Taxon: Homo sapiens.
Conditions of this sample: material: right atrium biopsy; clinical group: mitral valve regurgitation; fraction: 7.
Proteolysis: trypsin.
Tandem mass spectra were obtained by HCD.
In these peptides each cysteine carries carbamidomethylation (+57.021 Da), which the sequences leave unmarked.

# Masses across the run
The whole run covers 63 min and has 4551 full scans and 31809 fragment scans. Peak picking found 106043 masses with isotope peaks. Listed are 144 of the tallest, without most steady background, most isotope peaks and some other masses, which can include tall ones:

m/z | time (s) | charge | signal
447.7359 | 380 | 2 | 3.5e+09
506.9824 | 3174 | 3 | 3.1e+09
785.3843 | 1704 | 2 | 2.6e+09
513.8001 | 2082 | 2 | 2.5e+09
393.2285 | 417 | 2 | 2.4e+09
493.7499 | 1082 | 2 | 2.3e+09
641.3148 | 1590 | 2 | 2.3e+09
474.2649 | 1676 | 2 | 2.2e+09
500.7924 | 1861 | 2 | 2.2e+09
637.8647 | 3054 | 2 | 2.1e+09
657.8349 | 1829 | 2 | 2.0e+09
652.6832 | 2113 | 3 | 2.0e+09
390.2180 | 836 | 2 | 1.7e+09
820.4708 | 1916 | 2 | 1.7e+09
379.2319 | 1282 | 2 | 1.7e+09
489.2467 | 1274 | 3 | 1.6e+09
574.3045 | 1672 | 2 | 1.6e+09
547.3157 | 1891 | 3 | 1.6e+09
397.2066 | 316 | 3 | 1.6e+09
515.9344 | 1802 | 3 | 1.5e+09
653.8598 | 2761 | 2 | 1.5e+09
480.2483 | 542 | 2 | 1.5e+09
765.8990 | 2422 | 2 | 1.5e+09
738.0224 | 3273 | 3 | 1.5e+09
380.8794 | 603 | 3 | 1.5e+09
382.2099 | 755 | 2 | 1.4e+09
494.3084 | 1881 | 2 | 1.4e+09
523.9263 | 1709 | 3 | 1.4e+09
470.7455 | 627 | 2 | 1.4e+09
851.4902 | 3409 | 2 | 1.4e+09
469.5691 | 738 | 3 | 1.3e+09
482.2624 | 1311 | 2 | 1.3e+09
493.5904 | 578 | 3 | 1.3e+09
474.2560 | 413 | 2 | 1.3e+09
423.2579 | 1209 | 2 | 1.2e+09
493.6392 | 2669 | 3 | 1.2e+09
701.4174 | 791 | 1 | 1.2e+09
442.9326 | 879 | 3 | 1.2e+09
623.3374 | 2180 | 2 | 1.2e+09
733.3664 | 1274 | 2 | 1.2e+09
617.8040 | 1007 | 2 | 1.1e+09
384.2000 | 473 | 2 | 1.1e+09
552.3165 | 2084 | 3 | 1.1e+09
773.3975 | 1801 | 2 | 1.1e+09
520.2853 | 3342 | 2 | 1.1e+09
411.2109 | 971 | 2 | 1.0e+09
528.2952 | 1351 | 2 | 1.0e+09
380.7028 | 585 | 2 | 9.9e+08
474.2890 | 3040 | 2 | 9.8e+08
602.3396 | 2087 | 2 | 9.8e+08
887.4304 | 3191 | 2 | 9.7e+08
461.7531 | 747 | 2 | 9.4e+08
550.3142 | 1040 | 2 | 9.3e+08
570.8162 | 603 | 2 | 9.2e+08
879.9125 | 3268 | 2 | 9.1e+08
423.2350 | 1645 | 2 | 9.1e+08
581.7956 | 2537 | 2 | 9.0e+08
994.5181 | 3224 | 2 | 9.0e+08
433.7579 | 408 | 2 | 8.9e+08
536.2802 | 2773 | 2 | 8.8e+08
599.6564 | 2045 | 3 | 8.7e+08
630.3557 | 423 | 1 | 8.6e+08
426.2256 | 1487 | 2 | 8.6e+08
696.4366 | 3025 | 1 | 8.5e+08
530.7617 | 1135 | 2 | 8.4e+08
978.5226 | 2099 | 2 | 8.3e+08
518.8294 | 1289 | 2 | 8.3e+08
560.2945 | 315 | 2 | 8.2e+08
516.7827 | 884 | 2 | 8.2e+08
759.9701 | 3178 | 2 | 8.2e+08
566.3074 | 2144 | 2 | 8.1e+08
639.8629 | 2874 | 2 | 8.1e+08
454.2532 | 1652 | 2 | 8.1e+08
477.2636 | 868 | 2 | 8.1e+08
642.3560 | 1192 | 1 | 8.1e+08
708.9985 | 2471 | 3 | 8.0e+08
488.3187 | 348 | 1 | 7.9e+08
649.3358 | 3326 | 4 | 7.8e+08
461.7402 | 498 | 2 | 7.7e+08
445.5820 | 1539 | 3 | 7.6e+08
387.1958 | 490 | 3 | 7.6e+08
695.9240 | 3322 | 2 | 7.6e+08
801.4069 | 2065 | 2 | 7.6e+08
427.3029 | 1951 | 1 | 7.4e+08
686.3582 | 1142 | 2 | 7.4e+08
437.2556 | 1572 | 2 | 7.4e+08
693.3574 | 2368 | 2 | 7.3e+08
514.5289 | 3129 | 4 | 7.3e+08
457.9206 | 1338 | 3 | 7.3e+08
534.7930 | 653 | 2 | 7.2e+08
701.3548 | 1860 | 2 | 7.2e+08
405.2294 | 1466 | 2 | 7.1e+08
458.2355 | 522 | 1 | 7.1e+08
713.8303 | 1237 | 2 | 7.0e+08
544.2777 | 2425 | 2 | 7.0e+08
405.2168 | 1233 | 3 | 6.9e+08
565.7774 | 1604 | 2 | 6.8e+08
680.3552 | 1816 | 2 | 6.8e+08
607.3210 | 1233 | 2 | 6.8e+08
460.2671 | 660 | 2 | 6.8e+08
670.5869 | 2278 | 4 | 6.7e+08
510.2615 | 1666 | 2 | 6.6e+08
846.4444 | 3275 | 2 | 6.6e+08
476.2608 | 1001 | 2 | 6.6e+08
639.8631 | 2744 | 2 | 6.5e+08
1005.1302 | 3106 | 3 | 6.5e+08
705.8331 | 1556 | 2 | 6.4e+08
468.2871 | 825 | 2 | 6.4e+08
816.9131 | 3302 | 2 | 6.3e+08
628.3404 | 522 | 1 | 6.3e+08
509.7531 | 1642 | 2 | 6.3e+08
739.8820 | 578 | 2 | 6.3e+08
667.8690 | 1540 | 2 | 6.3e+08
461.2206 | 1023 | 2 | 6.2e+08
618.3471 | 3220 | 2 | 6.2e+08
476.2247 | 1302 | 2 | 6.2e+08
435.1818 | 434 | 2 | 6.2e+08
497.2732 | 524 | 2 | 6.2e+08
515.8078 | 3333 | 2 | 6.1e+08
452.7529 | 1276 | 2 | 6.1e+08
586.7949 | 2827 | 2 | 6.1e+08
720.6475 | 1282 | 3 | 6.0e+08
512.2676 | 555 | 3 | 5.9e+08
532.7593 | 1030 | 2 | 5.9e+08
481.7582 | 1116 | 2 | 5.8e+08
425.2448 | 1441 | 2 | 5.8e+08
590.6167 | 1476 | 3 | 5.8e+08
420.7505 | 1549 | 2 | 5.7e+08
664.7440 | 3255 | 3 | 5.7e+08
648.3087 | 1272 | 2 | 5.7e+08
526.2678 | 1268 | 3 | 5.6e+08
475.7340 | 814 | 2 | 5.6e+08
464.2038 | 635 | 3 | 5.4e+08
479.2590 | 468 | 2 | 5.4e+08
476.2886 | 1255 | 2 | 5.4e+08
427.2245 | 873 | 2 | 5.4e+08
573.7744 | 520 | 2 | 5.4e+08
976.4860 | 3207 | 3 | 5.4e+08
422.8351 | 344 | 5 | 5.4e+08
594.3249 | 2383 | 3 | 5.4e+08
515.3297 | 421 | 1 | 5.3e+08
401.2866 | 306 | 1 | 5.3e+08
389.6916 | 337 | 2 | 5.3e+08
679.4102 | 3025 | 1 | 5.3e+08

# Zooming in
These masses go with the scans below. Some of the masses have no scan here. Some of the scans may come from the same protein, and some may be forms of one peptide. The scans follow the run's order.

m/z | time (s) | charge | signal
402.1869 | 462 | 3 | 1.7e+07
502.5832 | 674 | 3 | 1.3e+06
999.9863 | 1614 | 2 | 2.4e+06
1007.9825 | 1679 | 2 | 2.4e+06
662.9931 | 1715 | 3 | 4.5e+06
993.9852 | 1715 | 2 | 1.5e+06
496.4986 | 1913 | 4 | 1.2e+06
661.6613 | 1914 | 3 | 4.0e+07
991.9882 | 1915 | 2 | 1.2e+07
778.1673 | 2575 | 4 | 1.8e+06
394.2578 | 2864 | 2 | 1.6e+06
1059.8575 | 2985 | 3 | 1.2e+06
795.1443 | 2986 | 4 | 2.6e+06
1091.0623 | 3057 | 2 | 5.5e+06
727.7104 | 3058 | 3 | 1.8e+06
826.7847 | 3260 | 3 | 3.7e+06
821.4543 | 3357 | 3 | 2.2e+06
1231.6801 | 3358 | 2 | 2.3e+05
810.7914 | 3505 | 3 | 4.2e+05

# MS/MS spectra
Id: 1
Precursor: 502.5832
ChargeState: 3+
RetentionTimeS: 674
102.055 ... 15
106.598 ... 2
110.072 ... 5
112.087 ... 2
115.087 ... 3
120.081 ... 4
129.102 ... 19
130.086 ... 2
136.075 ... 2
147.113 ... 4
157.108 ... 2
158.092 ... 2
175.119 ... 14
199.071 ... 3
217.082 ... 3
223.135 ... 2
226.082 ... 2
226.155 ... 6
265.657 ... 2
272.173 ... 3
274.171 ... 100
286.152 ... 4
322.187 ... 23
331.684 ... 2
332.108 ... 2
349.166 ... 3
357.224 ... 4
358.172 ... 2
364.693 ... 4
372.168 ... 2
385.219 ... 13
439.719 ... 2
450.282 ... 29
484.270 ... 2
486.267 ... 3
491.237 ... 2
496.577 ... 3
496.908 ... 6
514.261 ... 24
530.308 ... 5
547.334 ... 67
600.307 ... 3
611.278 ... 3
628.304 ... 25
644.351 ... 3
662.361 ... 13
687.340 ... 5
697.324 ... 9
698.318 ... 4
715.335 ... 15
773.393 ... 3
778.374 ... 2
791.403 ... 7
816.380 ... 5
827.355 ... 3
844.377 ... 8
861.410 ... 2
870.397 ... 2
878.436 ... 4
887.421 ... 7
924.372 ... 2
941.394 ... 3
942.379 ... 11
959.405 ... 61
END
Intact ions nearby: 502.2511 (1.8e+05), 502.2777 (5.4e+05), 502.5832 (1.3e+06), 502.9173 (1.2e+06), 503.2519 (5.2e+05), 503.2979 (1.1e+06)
What each peak is:
274.171 → y_4²⁺
547.334 → y_4
959.405 → b_8
450.282 → y_3
628.304 → b_5
514.261 → b_4
322.187 → y_2
102.055 → imm(E)
715.335 → b_6
175.119 → y_1
662.361 → y_5
385.219 → b_3
942.379 → b_8-NH3
697.324 → b_6-H2O
844.377 → b_7
791.403 → y_6
496.908 → parent-NH3³⁺
226.155 → internal PK
687.340 → a_6
530.308 → y_4-NH3
816.380 → a_7
286.152 → b_2
878.436 → y_7
357.224 → a_3
120.081 → imm(F)
941.394 → b_8-H2O
217.082 → internal SE
349.166 → b_6-H2O²⁺
486.267 → a_4
600.307 → a_5
827.355 → b_7-NH3
611.278 → b_5-NH3
644.351 → y_5-H2O
496.577 → parent-H2O³⁺
199.071 → internal SE-H2O
773.393 → y_6-H2O
265.657 → y_4-NH3²⁺
439.719 → y_7²⁺
332.108 → internal SED
158.092 → y_1-NH3
861.410 → y_7-NH3
358.172 → b_6²⁺
331.684 → y_5²⁺
112.087 → imm(R-NH3)
157.108 → y_1-H2O
Shortlist:
#1 REVENSEDPKFR | high
Protein: Vinculin (VCL, P18206)

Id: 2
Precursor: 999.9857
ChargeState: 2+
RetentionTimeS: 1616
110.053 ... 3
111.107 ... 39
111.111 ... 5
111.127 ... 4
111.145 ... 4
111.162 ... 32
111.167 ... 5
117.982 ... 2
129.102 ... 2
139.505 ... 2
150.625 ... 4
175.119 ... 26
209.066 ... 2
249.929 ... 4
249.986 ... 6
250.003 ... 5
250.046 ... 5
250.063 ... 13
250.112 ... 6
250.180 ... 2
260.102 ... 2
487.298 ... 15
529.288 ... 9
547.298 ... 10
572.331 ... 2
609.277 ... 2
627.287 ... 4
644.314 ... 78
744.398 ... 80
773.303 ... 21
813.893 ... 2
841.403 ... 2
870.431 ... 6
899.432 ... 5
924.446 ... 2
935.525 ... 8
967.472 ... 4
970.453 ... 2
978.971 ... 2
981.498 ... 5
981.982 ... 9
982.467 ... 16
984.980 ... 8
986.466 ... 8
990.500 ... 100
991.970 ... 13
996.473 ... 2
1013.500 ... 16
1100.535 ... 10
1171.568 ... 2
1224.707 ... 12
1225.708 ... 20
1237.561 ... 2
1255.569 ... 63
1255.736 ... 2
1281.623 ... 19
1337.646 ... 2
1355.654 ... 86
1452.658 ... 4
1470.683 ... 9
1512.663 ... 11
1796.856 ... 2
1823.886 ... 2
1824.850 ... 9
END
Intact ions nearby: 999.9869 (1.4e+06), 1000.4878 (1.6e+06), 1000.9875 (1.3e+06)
What each peak is:
1355.654 → y_14
744.398 → y_7
644.314 → b_5
1255.569 → b_12
175.119 → y_1
1013.500 → y_10
487.298 → y_4
1512.663 → b_15
1100.535 → y_11
1824.850 → b_18
1470.683 → y_15
529.288 → b_4
986.466 → b_9
870.431 → y_17²⁺
899.432 → b_8
1452.658 → y_15-H2O
627.287 → b_5-NH3
1337.646 → y_14-H2O
813.893 → y_16²⁺
1796.856 → a_18
996.473 → y_10-NH3
1237.561 → b_12-H2O
260.102 → b_2
1171.568 → y_12
Shortlist:
#1 GW(+15.99)LRDPSASPGDAGEQAIR | medium
Protein: Vinculin (VCL, P18206), if the peptide is right

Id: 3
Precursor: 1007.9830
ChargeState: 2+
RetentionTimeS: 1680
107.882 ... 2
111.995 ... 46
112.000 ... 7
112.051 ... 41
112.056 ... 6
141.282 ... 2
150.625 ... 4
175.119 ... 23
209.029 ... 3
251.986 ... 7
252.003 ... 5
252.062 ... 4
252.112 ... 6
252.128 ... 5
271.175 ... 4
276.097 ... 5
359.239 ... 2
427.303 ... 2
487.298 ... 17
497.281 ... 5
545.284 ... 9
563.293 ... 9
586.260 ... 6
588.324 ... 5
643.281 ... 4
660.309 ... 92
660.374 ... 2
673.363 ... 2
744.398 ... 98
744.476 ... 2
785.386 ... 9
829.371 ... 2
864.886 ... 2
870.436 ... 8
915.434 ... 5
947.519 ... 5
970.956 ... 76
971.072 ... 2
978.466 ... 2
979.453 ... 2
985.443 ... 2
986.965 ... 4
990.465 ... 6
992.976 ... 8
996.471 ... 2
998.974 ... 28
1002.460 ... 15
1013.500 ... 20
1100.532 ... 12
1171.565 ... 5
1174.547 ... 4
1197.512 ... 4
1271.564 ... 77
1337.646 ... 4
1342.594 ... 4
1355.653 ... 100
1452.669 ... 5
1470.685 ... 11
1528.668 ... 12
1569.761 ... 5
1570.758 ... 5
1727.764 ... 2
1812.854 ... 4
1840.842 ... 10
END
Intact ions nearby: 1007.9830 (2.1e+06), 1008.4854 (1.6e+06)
What each peak is:
1355.653 → y_14
744.398 → y_7
660.309 → b_5
1271.564 → b_12
970.956 → y_18-NH3²⁺
998.974 → parent-H2O²⁺
175.119 → y_1
1013.500 → y_10
487.298 → y_4
1002.460 → b_9
1528.668 → b_15
1100.532 → y_11
1470.685 → y_15
1840.842 → b_18
545.284 → b_4
870.436 → y_17²⁺
276.097 → b_2
915.434 → b_8
1171.565 → y_12
1452.669 → y_15-H2O
643.281 → b_5-NH3
1337.646 → y_14-H2O
1812.854 → a_18
1342.594 → b_13
271.175 → y_2-NH3
359.239 → y_3
1727.764 → b_17
985.443 → b_9-NH3
996.471 → y_10-NH3
673.363 → y_6
Shortlist:
#1 GW(+31.99)LRDPSASPGDAGEQAIR | fairly high
Protein: Vinculin (VCL, P18206)

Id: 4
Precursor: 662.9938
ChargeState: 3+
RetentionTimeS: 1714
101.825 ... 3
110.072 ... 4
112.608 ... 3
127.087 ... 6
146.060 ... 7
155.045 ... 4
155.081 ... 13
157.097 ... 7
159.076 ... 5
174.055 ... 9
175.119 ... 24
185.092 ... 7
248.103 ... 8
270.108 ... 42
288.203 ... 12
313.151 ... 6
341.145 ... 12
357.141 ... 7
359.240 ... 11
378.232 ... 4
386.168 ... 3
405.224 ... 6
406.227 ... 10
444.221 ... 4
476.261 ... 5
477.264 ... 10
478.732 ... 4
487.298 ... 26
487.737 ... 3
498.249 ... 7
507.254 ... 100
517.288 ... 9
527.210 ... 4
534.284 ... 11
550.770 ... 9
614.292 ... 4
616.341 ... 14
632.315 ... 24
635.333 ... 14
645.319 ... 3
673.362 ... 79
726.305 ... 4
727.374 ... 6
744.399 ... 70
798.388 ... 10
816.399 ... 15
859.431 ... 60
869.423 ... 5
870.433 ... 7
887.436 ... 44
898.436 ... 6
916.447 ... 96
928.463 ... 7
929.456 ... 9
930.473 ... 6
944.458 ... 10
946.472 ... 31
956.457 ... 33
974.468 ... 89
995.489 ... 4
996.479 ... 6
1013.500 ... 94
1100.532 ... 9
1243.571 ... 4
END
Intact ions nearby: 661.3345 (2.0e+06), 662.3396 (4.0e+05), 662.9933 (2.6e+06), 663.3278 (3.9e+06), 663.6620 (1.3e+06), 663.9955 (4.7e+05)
Compared with scan 3, the neutral mass is about 27.99 Da lighter. Shared peaks include that scan's y_1, y_3, y_4, y_6, y_7, y_10, y_11 and y_17²⁺. Moved by the same mass: that scan's b_2 to 248.103, b_4 to 517.288, b_5 to 632.315, b_8 to 887.436, b_9 to 974.468.
What each peak is:
507.254 → y_10²⁺
916.447 → y_9
1013.500 → y_10
974.468 → b_9
673.362 → y_6
744.399 → y_7
859.431 → y_8
887.436 → b_8
270.108 → internal PGD
956.457 → b_9-H2O
946.472 → a_9
487.298 → y_4
175.119 → y_1
632.315 → b_5
816.399 → b_7
616.341 → y_5
155.081 → internal PG
341.145 → internal PGDA
288.203 → y_2
359.240 → y_3
798.388 → b_7-H2O
1100.532 → y_11
517.288 → b_4
550.770 → y_11²⁺
248.103 → b_2
185.092 → internal PS
357.141 → internal SPGD
498.249 → y_10-H2O²⁺
870.433 → y_17²⁺
157.097 → internal PS-CO
127.087 → internal PG-CO
727.374 → y_7-NH3
996.479 → y_10-NH3
313.151 → internal ASPG
898.436 → y_9-H2O
159.076 → internal SA
869.423 → b_8-H2O
527.210 → internal PGDAGE
478.732 → b_9-H2O²⁺
995.489 → y_10-H2O
1243.571 → b_12
444.221 → b_8²⁺
386.168 → internal AGEQ
487.737 → b_9²⁺
Shortlist:
#1 GW(+3.99)LRDPSASPGDAGEQAIR | fairly high
Protein: Vinculin (VCL, P18206)

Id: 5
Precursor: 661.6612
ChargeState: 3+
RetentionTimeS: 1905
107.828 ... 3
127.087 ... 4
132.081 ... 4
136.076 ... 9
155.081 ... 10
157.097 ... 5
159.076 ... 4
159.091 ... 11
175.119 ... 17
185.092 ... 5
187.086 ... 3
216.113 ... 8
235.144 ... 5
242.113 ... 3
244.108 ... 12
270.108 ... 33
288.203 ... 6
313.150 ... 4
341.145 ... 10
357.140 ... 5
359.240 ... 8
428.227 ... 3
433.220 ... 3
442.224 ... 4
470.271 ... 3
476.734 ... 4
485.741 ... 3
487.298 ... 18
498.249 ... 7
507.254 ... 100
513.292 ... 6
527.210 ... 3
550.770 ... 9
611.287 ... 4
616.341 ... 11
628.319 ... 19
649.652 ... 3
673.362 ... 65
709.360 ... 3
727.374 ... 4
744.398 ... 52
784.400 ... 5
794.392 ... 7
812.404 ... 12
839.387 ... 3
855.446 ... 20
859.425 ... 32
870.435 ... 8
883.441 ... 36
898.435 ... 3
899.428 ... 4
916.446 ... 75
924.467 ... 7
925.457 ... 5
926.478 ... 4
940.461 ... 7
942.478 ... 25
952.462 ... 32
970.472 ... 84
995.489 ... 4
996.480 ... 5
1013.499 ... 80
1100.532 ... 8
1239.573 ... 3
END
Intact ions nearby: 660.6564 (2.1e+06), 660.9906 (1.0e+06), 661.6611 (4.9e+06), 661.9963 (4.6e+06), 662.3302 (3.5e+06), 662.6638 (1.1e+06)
Against scan 4, the neutral mass is about 4.00 Da lighter. Recurring here: that scan's y_7, y_8, y_9, y_10, y_10²⁺, y_11, y_11²⁺ and y_17²⁺. Shifted by that mass: that scan's b_2 to 244.108, b_4 to 513.292, b_5 to 628.319, b_7 to 812.404, b_8 to 883.441.
What each peak is:
507.254 → y_10²⁺
970.472 → b_9
1013.499 → y_10
916.446 → y_9
673.362 → y_6
744.398 → y_7
883.441 → b_8
270.108 → internal PGD
859.425 → y_8
952.462 → b_9-H2O
942.478 → a_9
855.446 → a_8
628.319 → b_5
487.298 → y_4
175.119 → y_1
812.404 → b_7
244.108 → b_2
616.341 → y_5
159.091 → imm(W)
341.145 → internal PGDA
155.081 → internal PG
550.770 → y_11²⁺
216.113 → a_2
359.240 → y_3
870.435 → y_17²⁺
1100.532 → y_11
498.249 → y_10-H2O²⁺
794.392 → b_7-H2O
513.292 → b_4
288.203 → y_2
157.097 → internal PS-CO
996.480 → y_10-NH3
185.092 → internal PS
357.140 → internal SPGD
159.076 → internal SA
476.734 → b_9-H2O²⁺
727.374 → y_7-NH3
442.224 → b_8²⁺
313.150 → internal ASPG
127.087 → internal PG-CO
899.428 → y_9-NH3
611.287 → b_5-NH3
995.489 → y_10-H2O
898.435 → y_9-H2O
485.741 → b_9²⁺
1239.573 → b_12
242.113 → internal SPG
527.210 → internal PGDAGE
839.387 → b_17-H2O²⁺
433.220 → b_8-H2O²⁺
470.271 → y_4-NH3
Shortlist:
#1 GWLRDPSASPGDAGEQAIR | high
Protein: Vinculin (VCL, P18206)

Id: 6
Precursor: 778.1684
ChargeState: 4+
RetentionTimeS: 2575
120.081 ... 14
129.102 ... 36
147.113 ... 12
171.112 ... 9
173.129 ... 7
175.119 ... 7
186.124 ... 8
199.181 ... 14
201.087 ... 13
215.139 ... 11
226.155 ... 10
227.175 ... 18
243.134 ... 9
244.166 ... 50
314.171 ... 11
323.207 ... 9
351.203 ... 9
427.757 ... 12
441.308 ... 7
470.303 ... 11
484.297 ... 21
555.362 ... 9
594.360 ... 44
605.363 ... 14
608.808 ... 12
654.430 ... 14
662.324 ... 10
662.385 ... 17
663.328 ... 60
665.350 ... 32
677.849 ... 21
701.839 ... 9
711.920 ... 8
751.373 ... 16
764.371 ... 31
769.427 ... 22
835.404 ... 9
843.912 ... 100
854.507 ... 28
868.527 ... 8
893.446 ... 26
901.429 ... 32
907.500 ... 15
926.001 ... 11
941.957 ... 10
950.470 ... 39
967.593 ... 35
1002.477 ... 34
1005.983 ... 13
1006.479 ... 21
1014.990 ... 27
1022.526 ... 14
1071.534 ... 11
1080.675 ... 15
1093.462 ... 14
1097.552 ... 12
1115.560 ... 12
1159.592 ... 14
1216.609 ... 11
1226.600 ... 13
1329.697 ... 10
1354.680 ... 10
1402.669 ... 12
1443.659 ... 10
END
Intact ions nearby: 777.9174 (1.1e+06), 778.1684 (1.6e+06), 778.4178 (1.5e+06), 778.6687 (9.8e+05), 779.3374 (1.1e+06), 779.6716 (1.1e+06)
What each peak is:
843.912 → y_17²⁺
244.166 → y_2
594.360 → y_6
950.470 → y_19²⁺
129.102 → b_2²⁺
967.593 → b_9
854.507 → b_8
1014.990 → y_20²⁺
893.446 → y_18²⁺
484.297 → b_9²⁺
1006.479 → y_20-NH3²⁺
227.175 → internal LL
662.385 → b_12²⁺
751.373 → y_15²⁺
907.500 → y_10
1080.675 → b_10
1022.526 → y_11
1159.592 → y_12
605.363 → b_11²⁺
654.430 → b_6
199.181 → internal LL-CO
201.087 → internal AE
1005.983 → y_20-H2O²⁺
1402.669 → y_14
147.113 → y_1
427.757 → b_8²⁺
215.139 → internal EL-CO
1071.534 → y_21²⁺
314.171 → internal AEL
226.155 → y_2-H2O
941.957 → y_19-NH3²⁺
351.203 → internal PGPV
171.112 → internal VA
835.404 → y_17-NH3²⁺
243.134 → internal EL
555.362 → b_5
701.839 → y_14²⁺
711.920 → b_13²⁺
Shortlist:
#1 KKQVAVAELLENVGQVNEHDGGAQPGPVPK via the M+1 peak | high
Protein: Wolframin (WFS1, O76024)

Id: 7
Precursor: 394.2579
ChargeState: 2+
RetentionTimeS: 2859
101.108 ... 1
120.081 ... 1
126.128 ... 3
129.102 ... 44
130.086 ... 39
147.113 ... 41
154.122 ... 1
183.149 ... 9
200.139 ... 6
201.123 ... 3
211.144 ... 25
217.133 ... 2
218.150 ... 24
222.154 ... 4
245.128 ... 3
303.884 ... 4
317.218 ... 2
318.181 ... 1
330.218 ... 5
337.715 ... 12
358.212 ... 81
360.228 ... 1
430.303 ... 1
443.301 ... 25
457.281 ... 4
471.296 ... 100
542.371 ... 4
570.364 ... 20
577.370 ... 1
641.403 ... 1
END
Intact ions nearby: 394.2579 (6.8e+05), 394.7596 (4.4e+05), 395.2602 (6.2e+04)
What each peak is:
358.212 → b_4
129.102 → y_1-H2O
147.113 → y_1
130.086 → y_1-NH3
218.150 → y_2
570.364 → b_6
200.139 → b_2
542.371 → a_6
457.281 → b_5
201.123 → y_2-NH3
430.303 → y_4
641.403 → b_7
101.108 → a_1
Shortlist:
#1 KAASVIAK | low
#2 LPVIFAK | very low
#3 KEAKLAK | very low
Protein: DNA polymerase beta (POLB, P06746), if the peptide is right

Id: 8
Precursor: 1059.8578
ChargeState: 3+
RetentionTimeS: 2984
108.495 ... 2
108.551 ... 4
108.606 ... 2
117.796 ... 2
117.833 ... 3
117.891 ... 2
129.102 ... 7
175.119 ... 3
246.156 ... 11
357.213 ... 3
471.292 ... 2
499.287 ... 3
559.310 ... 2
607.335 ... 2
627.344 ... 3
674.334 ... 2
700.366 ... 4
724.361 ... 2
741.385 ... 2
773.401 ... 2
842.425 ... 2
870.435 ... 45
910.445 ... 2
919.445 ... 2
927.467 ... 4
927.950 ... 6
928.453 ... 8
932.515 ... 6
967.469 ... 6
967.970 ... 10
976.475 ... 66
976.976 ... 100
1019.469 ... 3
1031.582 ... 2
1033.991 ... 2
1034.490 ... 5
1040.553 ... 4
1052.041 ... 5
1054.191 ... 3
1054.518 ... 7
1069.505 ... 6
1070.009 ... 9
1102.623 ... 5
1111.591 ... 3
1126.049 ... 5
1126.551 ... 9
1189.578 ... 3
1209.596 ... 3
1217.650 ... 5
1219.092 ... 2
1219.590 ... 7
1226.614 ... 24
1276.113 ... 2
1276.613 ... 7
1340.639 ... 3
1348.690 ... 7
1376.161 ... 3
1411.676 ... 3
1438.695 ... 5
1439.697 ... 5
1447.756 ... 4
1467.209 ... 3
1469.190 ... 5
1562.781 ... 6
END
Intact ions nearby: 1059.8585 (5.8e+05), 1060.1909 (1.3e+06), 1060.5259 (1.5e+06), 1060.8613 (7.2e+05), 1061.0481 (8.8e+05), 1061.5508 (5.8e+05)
What each peak is:
976.976 → y_19²⁺ 13C
976.475 → y_19²⁺
870.435 → y_17²⁺
1226.614 → b_11
246.156 → y_2
967.970 → y_19-NH3²⁺
1070.009 → y_21²⁺ 13C
1126.551 → y_22²⁺ 13C
928.453 → y_18²⁺ 13C
967.469 → y_19-H2O²⁺
1069.505 → y_21²⁺
927.950 → y_18²⁺
1126.049 → y_22²⁺
1439.697 → b_13 13C
1034.490 → y_20²⁺ 13C
1438.695 → b_13
1040.553 → b_9
927.467 → b_8
700.366 → y_13²⁺
627.344 → b_6
175.119 → y_1
1209.596 → b_11-NH3
1111.591 → b_10
357.213 → b_3
499.287 → b_5
741.385 → b_7
1219.092 → y_23²⁺
607.335 → y_11²⁺
471.292 → a_5
1033.991 → y_20²⁺
1276.113 → y_24²⁺
910.445 → b_8-NH3
724.361 → b_7-NH3
919.445 → y_18-NH3²⁺
Shortlist:
#1 KIDAAQNWLADPN(+0.98)GGPEGEEQIRGALAEAR | high
Protein: Vinculin (VCL, P18206)

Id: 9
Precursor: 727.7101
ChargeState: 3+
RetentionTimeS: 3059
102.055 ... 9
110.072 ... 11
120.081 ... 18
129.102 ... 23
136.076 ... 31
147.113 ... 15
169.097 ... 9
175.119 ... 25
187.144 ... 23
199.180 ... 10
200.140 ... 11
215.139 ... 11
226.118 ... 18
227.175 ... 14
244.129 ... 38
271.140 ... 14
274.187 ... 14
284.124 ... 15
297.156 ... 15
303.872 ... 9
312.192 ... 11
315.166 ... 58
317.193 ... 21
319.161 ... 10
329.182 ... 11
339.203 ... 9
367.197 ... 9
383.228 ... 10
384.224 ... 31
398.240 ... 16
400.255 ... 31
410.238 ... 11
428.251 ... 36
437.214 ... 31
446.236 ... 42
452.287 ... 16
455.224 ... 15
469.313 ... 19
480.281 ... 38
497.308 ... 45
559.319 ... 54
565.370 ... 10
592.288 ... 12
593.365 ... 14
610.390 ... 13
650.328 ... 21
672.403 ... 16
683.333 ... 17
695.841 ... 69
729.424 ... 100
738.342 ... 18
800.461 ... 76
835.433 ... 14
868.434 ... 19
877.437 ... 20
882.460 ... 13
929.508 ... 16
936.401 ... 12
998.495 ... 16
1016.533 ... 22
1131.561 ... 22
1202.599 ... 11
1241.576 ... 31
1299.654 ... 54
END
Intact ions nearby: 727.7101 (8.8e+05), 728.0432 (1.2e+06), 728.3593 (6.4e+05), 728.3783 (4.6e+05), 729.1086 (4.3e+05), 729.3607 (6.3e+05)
What each peak is:
729.424 → y_7
800.461 → y_8
315.166 → b_4
1299.654 → y_13
559.319 → y_5
446.236 → y_4
244.129 → b_3
428.251 → b_5
400.255 → a_5
175.119 → y_1
1131.561 → y_11
1016.533 → y_10
317.193 → y_3
650.328 → y_13²⁺
877.437 → y_19²⁺
868.434 → y_19-H2O²⁺
226.118 → b_3-H2O
672.403 → y_6
929.508 → y_9
297.156 → b_4-H2O
284.124 → internal PAD
455.224 → internal PGAAGT
227.175 → internal LL
882.460 → b_11
410.238 → b_5-H2O
1202.599 → y_12
199.180 → internal LL-CO
102.055 → imm(E)
169.097 → internal PA
339.203 → internal ALPG
Shortlist:
#1 SGVALPGAAGTPADSEAGLLEAAR | high
Protein: Inactive phospholipase C-like protein 1 (PLCL1, Q15111)

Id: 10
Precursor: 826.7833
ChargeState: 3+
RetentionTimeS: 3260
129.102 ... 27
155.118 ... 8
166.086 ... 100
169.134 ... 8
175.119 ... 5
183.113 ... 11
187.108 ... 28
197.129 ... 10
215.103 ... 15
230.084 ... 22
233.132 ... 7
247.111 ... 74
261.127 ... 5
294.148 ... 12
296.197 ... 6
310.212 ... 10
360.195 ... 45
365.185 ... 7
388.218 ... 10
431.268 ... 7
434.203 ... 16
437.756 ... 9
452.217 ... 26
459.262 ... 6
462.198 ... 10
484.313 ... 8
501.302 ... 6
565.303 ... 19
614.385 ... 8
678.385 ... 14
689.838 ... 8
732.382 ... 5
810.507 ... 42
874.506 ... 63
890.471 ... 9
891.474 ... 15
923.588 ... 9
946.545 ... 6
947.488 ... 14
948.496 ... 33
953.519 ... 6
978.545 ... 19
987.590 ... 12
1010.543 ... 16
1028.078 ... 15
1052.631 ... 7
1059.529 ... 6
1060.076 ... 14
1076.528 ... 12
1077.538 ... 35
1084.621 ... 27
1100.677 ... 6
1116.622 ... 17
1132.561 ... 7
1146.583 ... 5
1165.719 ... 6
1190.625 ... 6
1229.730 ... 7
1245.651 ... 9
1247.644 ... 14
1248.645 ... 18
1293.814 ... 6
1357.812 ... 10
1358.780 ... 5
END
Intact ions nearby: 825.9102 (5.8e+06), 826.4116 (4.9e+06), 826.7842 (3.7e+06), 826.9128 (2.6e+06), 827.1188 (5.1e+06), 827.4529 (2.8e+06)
What each peak is:
874.506 → y_8
810.507 → y_8-CH4SO
129.102 → y_1-H2O
452.217 → y_4
565.303 → y_5
434.203 → y_4-H2O
678.385 → y_6
294.148 → y_2
987.590 → y_9
388.218 → y_4-CH4SO
310.212 → internal LPV
1357.812 → y_12
923.588 → y_9-CH4SO
437.756 → y_8²⁺
484.313 → internal KELL
689.838 → b_12²⁺
614.385 → y_6-CH4SO
365.185 → y_3
1100.677 → y_10
1165.719 → y_11-CH4SO
1293.814 → y_12-CH4SO
501.302 → y_5-CH4SO
Shortlist:
#1 VMLVNSM(+31.99)NTVKELLPVLISAM(+15.99)K | very low
#2 VM(+31.99)LVNSMNTVKELLPVLISAM(+15.99)K | very low
Protein: Vinculin (VCL, P18206), if the peptide is right

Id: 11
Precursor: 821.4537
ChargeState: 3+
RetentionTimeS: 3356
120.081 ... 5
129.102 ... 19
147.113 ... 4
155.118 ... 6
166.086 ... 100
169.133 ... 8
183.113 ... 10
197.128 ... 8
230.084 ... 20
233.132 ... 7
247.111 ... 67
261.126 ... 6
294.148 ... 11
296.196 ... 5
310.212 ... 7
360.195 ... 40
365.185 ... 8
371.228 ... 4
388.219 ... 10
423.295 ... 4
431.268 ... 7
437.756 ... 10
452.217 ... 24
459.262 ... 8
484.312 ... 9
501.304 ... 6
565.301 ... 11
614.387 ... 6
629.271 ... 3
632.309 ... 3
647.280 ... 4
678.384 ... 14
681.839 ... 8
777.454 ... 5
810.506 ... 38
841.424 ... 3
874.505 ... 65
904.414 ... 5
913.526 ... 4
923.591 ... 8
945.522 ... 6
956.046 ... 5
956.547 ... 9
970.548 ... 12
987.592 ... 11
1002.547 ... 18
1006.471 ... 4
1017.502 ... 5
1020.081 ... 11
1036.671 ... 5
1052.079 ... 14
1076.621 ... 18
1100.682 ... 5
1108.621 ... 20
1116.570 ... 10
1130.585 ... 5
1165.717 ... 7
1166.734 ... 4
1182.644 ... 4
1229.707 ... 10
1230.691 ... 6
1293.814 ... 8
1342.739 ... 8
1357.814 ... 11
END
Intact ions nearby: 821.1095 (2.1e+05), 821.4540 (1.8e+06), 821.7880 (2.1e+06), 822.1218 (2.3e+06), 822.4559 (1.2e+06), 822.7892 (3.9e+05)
What each peak is:
247.111 → b_2
874.505 → y_8
360.195 → b_3
810.506 → y_8-CH4SO
452.217 → y_4
1108.621 → y_20²⁺
129.102 → y_1-H2O
1076.621 → y_20-CH4SO²⁺
1002.547 → y_18²⁺
1052.079 → y_19²⁺
678.384 → y_6
970.548 → y_18-CH4SO²⁺
1357.814 → y_12
1020.081 → y_19-CH4SO²⁺
294.148 → y_2
987.592 → y_9
565.301 → y_5
183.113 → b_2-CH4SO
388.219 → y_4-CH4SO
437.756 → y_8²⁺
1229.707 → y_11
484.312 → internal KELL
1293.814 → y_12-CH4SO
923.591 → y_9-CH4SO
197.128 → internal PV
169.133 → internal PV-CO
681.839 → b_12²⁺
365.185 → y_3
459.262 → b_4
310.212 → internal LPV
233.132 → internal M(+15.99)L-CO
1165.717 → y_11-CH4SO
431.268 → a_4
614.387 → y_6-CH4SO
501.304 → y_5-CH4SO
261.126 → internal M(+15.99)L
945.522 → y_17²⁺
1100.682 → y_10
296.196 → b_3-CH4SO
1036.671 → y_10-CH4SO
777.454 → y_7
913.526 → y_17-CH4SO²⁺
371.228 → internal KEL
147.113 → y_1
423.295 → internal LLPV
1006.471 → b_9
841.424 → b_8-CH4SO
Shortlist:
#1 VM(+15.99)LVNSMNTVKELLPVLISAM(+15.99)K | high
Protein: Vinculin (VCL, P18206)

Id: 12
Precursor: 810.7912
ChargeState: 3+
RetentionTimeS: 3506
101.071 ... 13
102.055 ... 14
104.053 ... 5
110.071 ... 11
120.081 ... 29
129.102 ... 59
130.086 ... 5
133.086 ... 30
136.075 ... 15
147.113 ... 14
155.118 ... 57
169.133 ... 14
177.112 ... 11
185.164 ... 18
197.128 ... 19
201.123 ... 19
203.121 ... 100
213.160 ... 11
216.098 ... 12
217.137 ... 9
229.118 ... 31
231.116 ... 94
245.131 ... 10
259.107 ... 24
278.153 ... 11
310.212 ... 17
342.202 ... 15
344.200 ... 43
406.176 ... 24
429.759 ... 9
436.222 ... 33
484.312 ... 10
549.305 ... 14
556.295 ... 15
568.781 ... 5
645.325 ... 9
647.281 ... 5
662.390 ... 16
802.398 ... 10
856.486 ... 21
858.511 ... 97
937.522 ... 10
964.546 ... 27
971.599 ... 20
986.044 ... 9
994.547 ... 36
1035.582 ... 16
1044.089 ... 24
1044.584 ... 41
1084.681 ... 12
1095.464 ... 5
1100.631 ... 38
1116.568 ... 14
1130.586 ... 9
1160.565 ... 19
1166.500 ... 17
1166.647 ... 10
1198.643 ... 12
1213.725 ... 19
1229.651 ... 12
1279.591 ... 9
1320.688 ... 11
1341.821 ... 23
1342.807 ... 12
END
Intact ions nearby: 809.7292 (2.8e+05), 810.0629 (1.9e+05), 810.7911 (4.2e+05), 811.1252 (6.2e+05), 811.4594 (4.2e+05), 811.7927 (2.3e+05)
What each peak is:
203.121 → a_2
858.511 → y_8
231.116 → b_2
129.102 → y_1-H2O
344.200 → b_3
1044.584 → y_19²⁺ 13C
1100.631 → y_20²⁺
994.547 → y_18²⁺
436.222 → y_4
1044.089 → y_19²⁺
1341.821 → y_12
971.599 → y_9
1213.725 → y_11
197.128 → internal PV
201.123 → internal TV
185.164 → internal LV-CO
310.212 → internal LPV
662.390 → y_6
102.055 → imm(E)
147.113 → y_1
169.133 → internal PV-CO
549.305 → y_5
1084.681 → y_10
216.098 → internal NT
213.160 → internal LV
278.153 → y_2
937.522 → y_17²⁺
484.312 → internal KELL
245.131 → internal ML
217.137 → internal ML-CO
429.759 → y_8²⁺
986.044 → y_18-NH3²⁺
130.086 → y_1-NH3
104.053 → imm(M)
Shortlist:
#1 VMLVNSMNTVKELLPVLISAMK | high
Protein: Vinculin (VCL, P18206)

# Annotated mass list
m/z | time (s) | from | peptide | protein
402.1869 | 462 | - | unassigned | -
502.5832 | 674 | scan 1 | REVENSEDPKFR | VCL
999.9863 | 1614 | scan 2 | GW(+15.99)LRDPSASPGDAGEQAIR (uncertain) | VCL, if the peptide is right
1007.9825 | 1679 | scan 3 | GW(+31.99)LRDPSASPGDAGEQAIR | VCL
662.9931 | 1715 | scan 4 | GW(+3.99)LRDPSASPGDAGEQAIR | VCL
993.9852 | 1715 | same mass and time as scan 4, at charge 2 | GW(+3.99)LRDPSASPGDAGEQAIR | VCL
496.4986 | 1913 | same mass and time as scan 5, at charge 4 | GWLRDPSASPGDAGEQAIR | VCL
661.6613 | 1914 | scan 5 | GWLRDPSASPGDAGEQAIR | VCL
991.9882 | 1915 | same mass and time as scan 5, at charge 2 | GWLRDPSASPGDAGEQAIR | VCL
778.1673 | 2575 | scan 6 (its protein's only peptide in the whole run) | KKQVAVAELLENVGQVNEHDGGAQPGPVPK via the M+1 peak | WFS1 (rests on one peptide)
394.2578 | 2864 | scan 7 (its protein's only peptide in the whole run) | KAASVIAK (only a guess) | POLB, if the peptide is right (rests on one peptide)
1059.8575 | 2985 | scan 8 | KIDAAQNWLADPN(+0.98)GGPEGEEQIRGALAEAR | VCL
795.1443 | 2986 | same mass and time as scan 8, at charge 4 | KIDAAQNWLADPN(+0.98)GGPEGEEQIRGALAEAR | VCL
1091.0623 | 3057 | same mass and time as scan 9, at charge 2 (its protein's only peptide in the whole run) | SGVALPGAAGTPADSEAGLLEAAR | PLCL1 (rests on one peptide)
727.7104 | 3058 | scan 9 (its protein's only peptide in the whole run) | SGVALPGAAGTPADSEAGLLEAAR | PLCL1 (rests on one peptide)
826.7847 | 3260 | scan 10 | VMLVNSM(+31.99)NTVKELLPVLISAM(+15.99)K (only a guess) | VCL, if the peptide is right
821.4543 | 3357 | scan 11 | VM(+15.99)LVNSMNTVKELLPVLISAM(+15.99)K | VCL
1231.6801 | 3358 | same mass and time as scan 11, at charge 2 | VM(+15.99)LVNSMNTVKELLPVLISAM(+15.99)K | VCL
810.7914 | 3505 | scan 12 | VMLVNSMNTVKELLPVLISAMK | VCL

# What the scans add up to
- Scans 1, 3, 4, 5, 8, 11 and 12: 4 peptides of Vinculin (VCL, P18206). These scans cover residues 189-210, 282-300, 387-416 and 769-780 of its 1134 residues. Scans 2 and 10 may belong here too.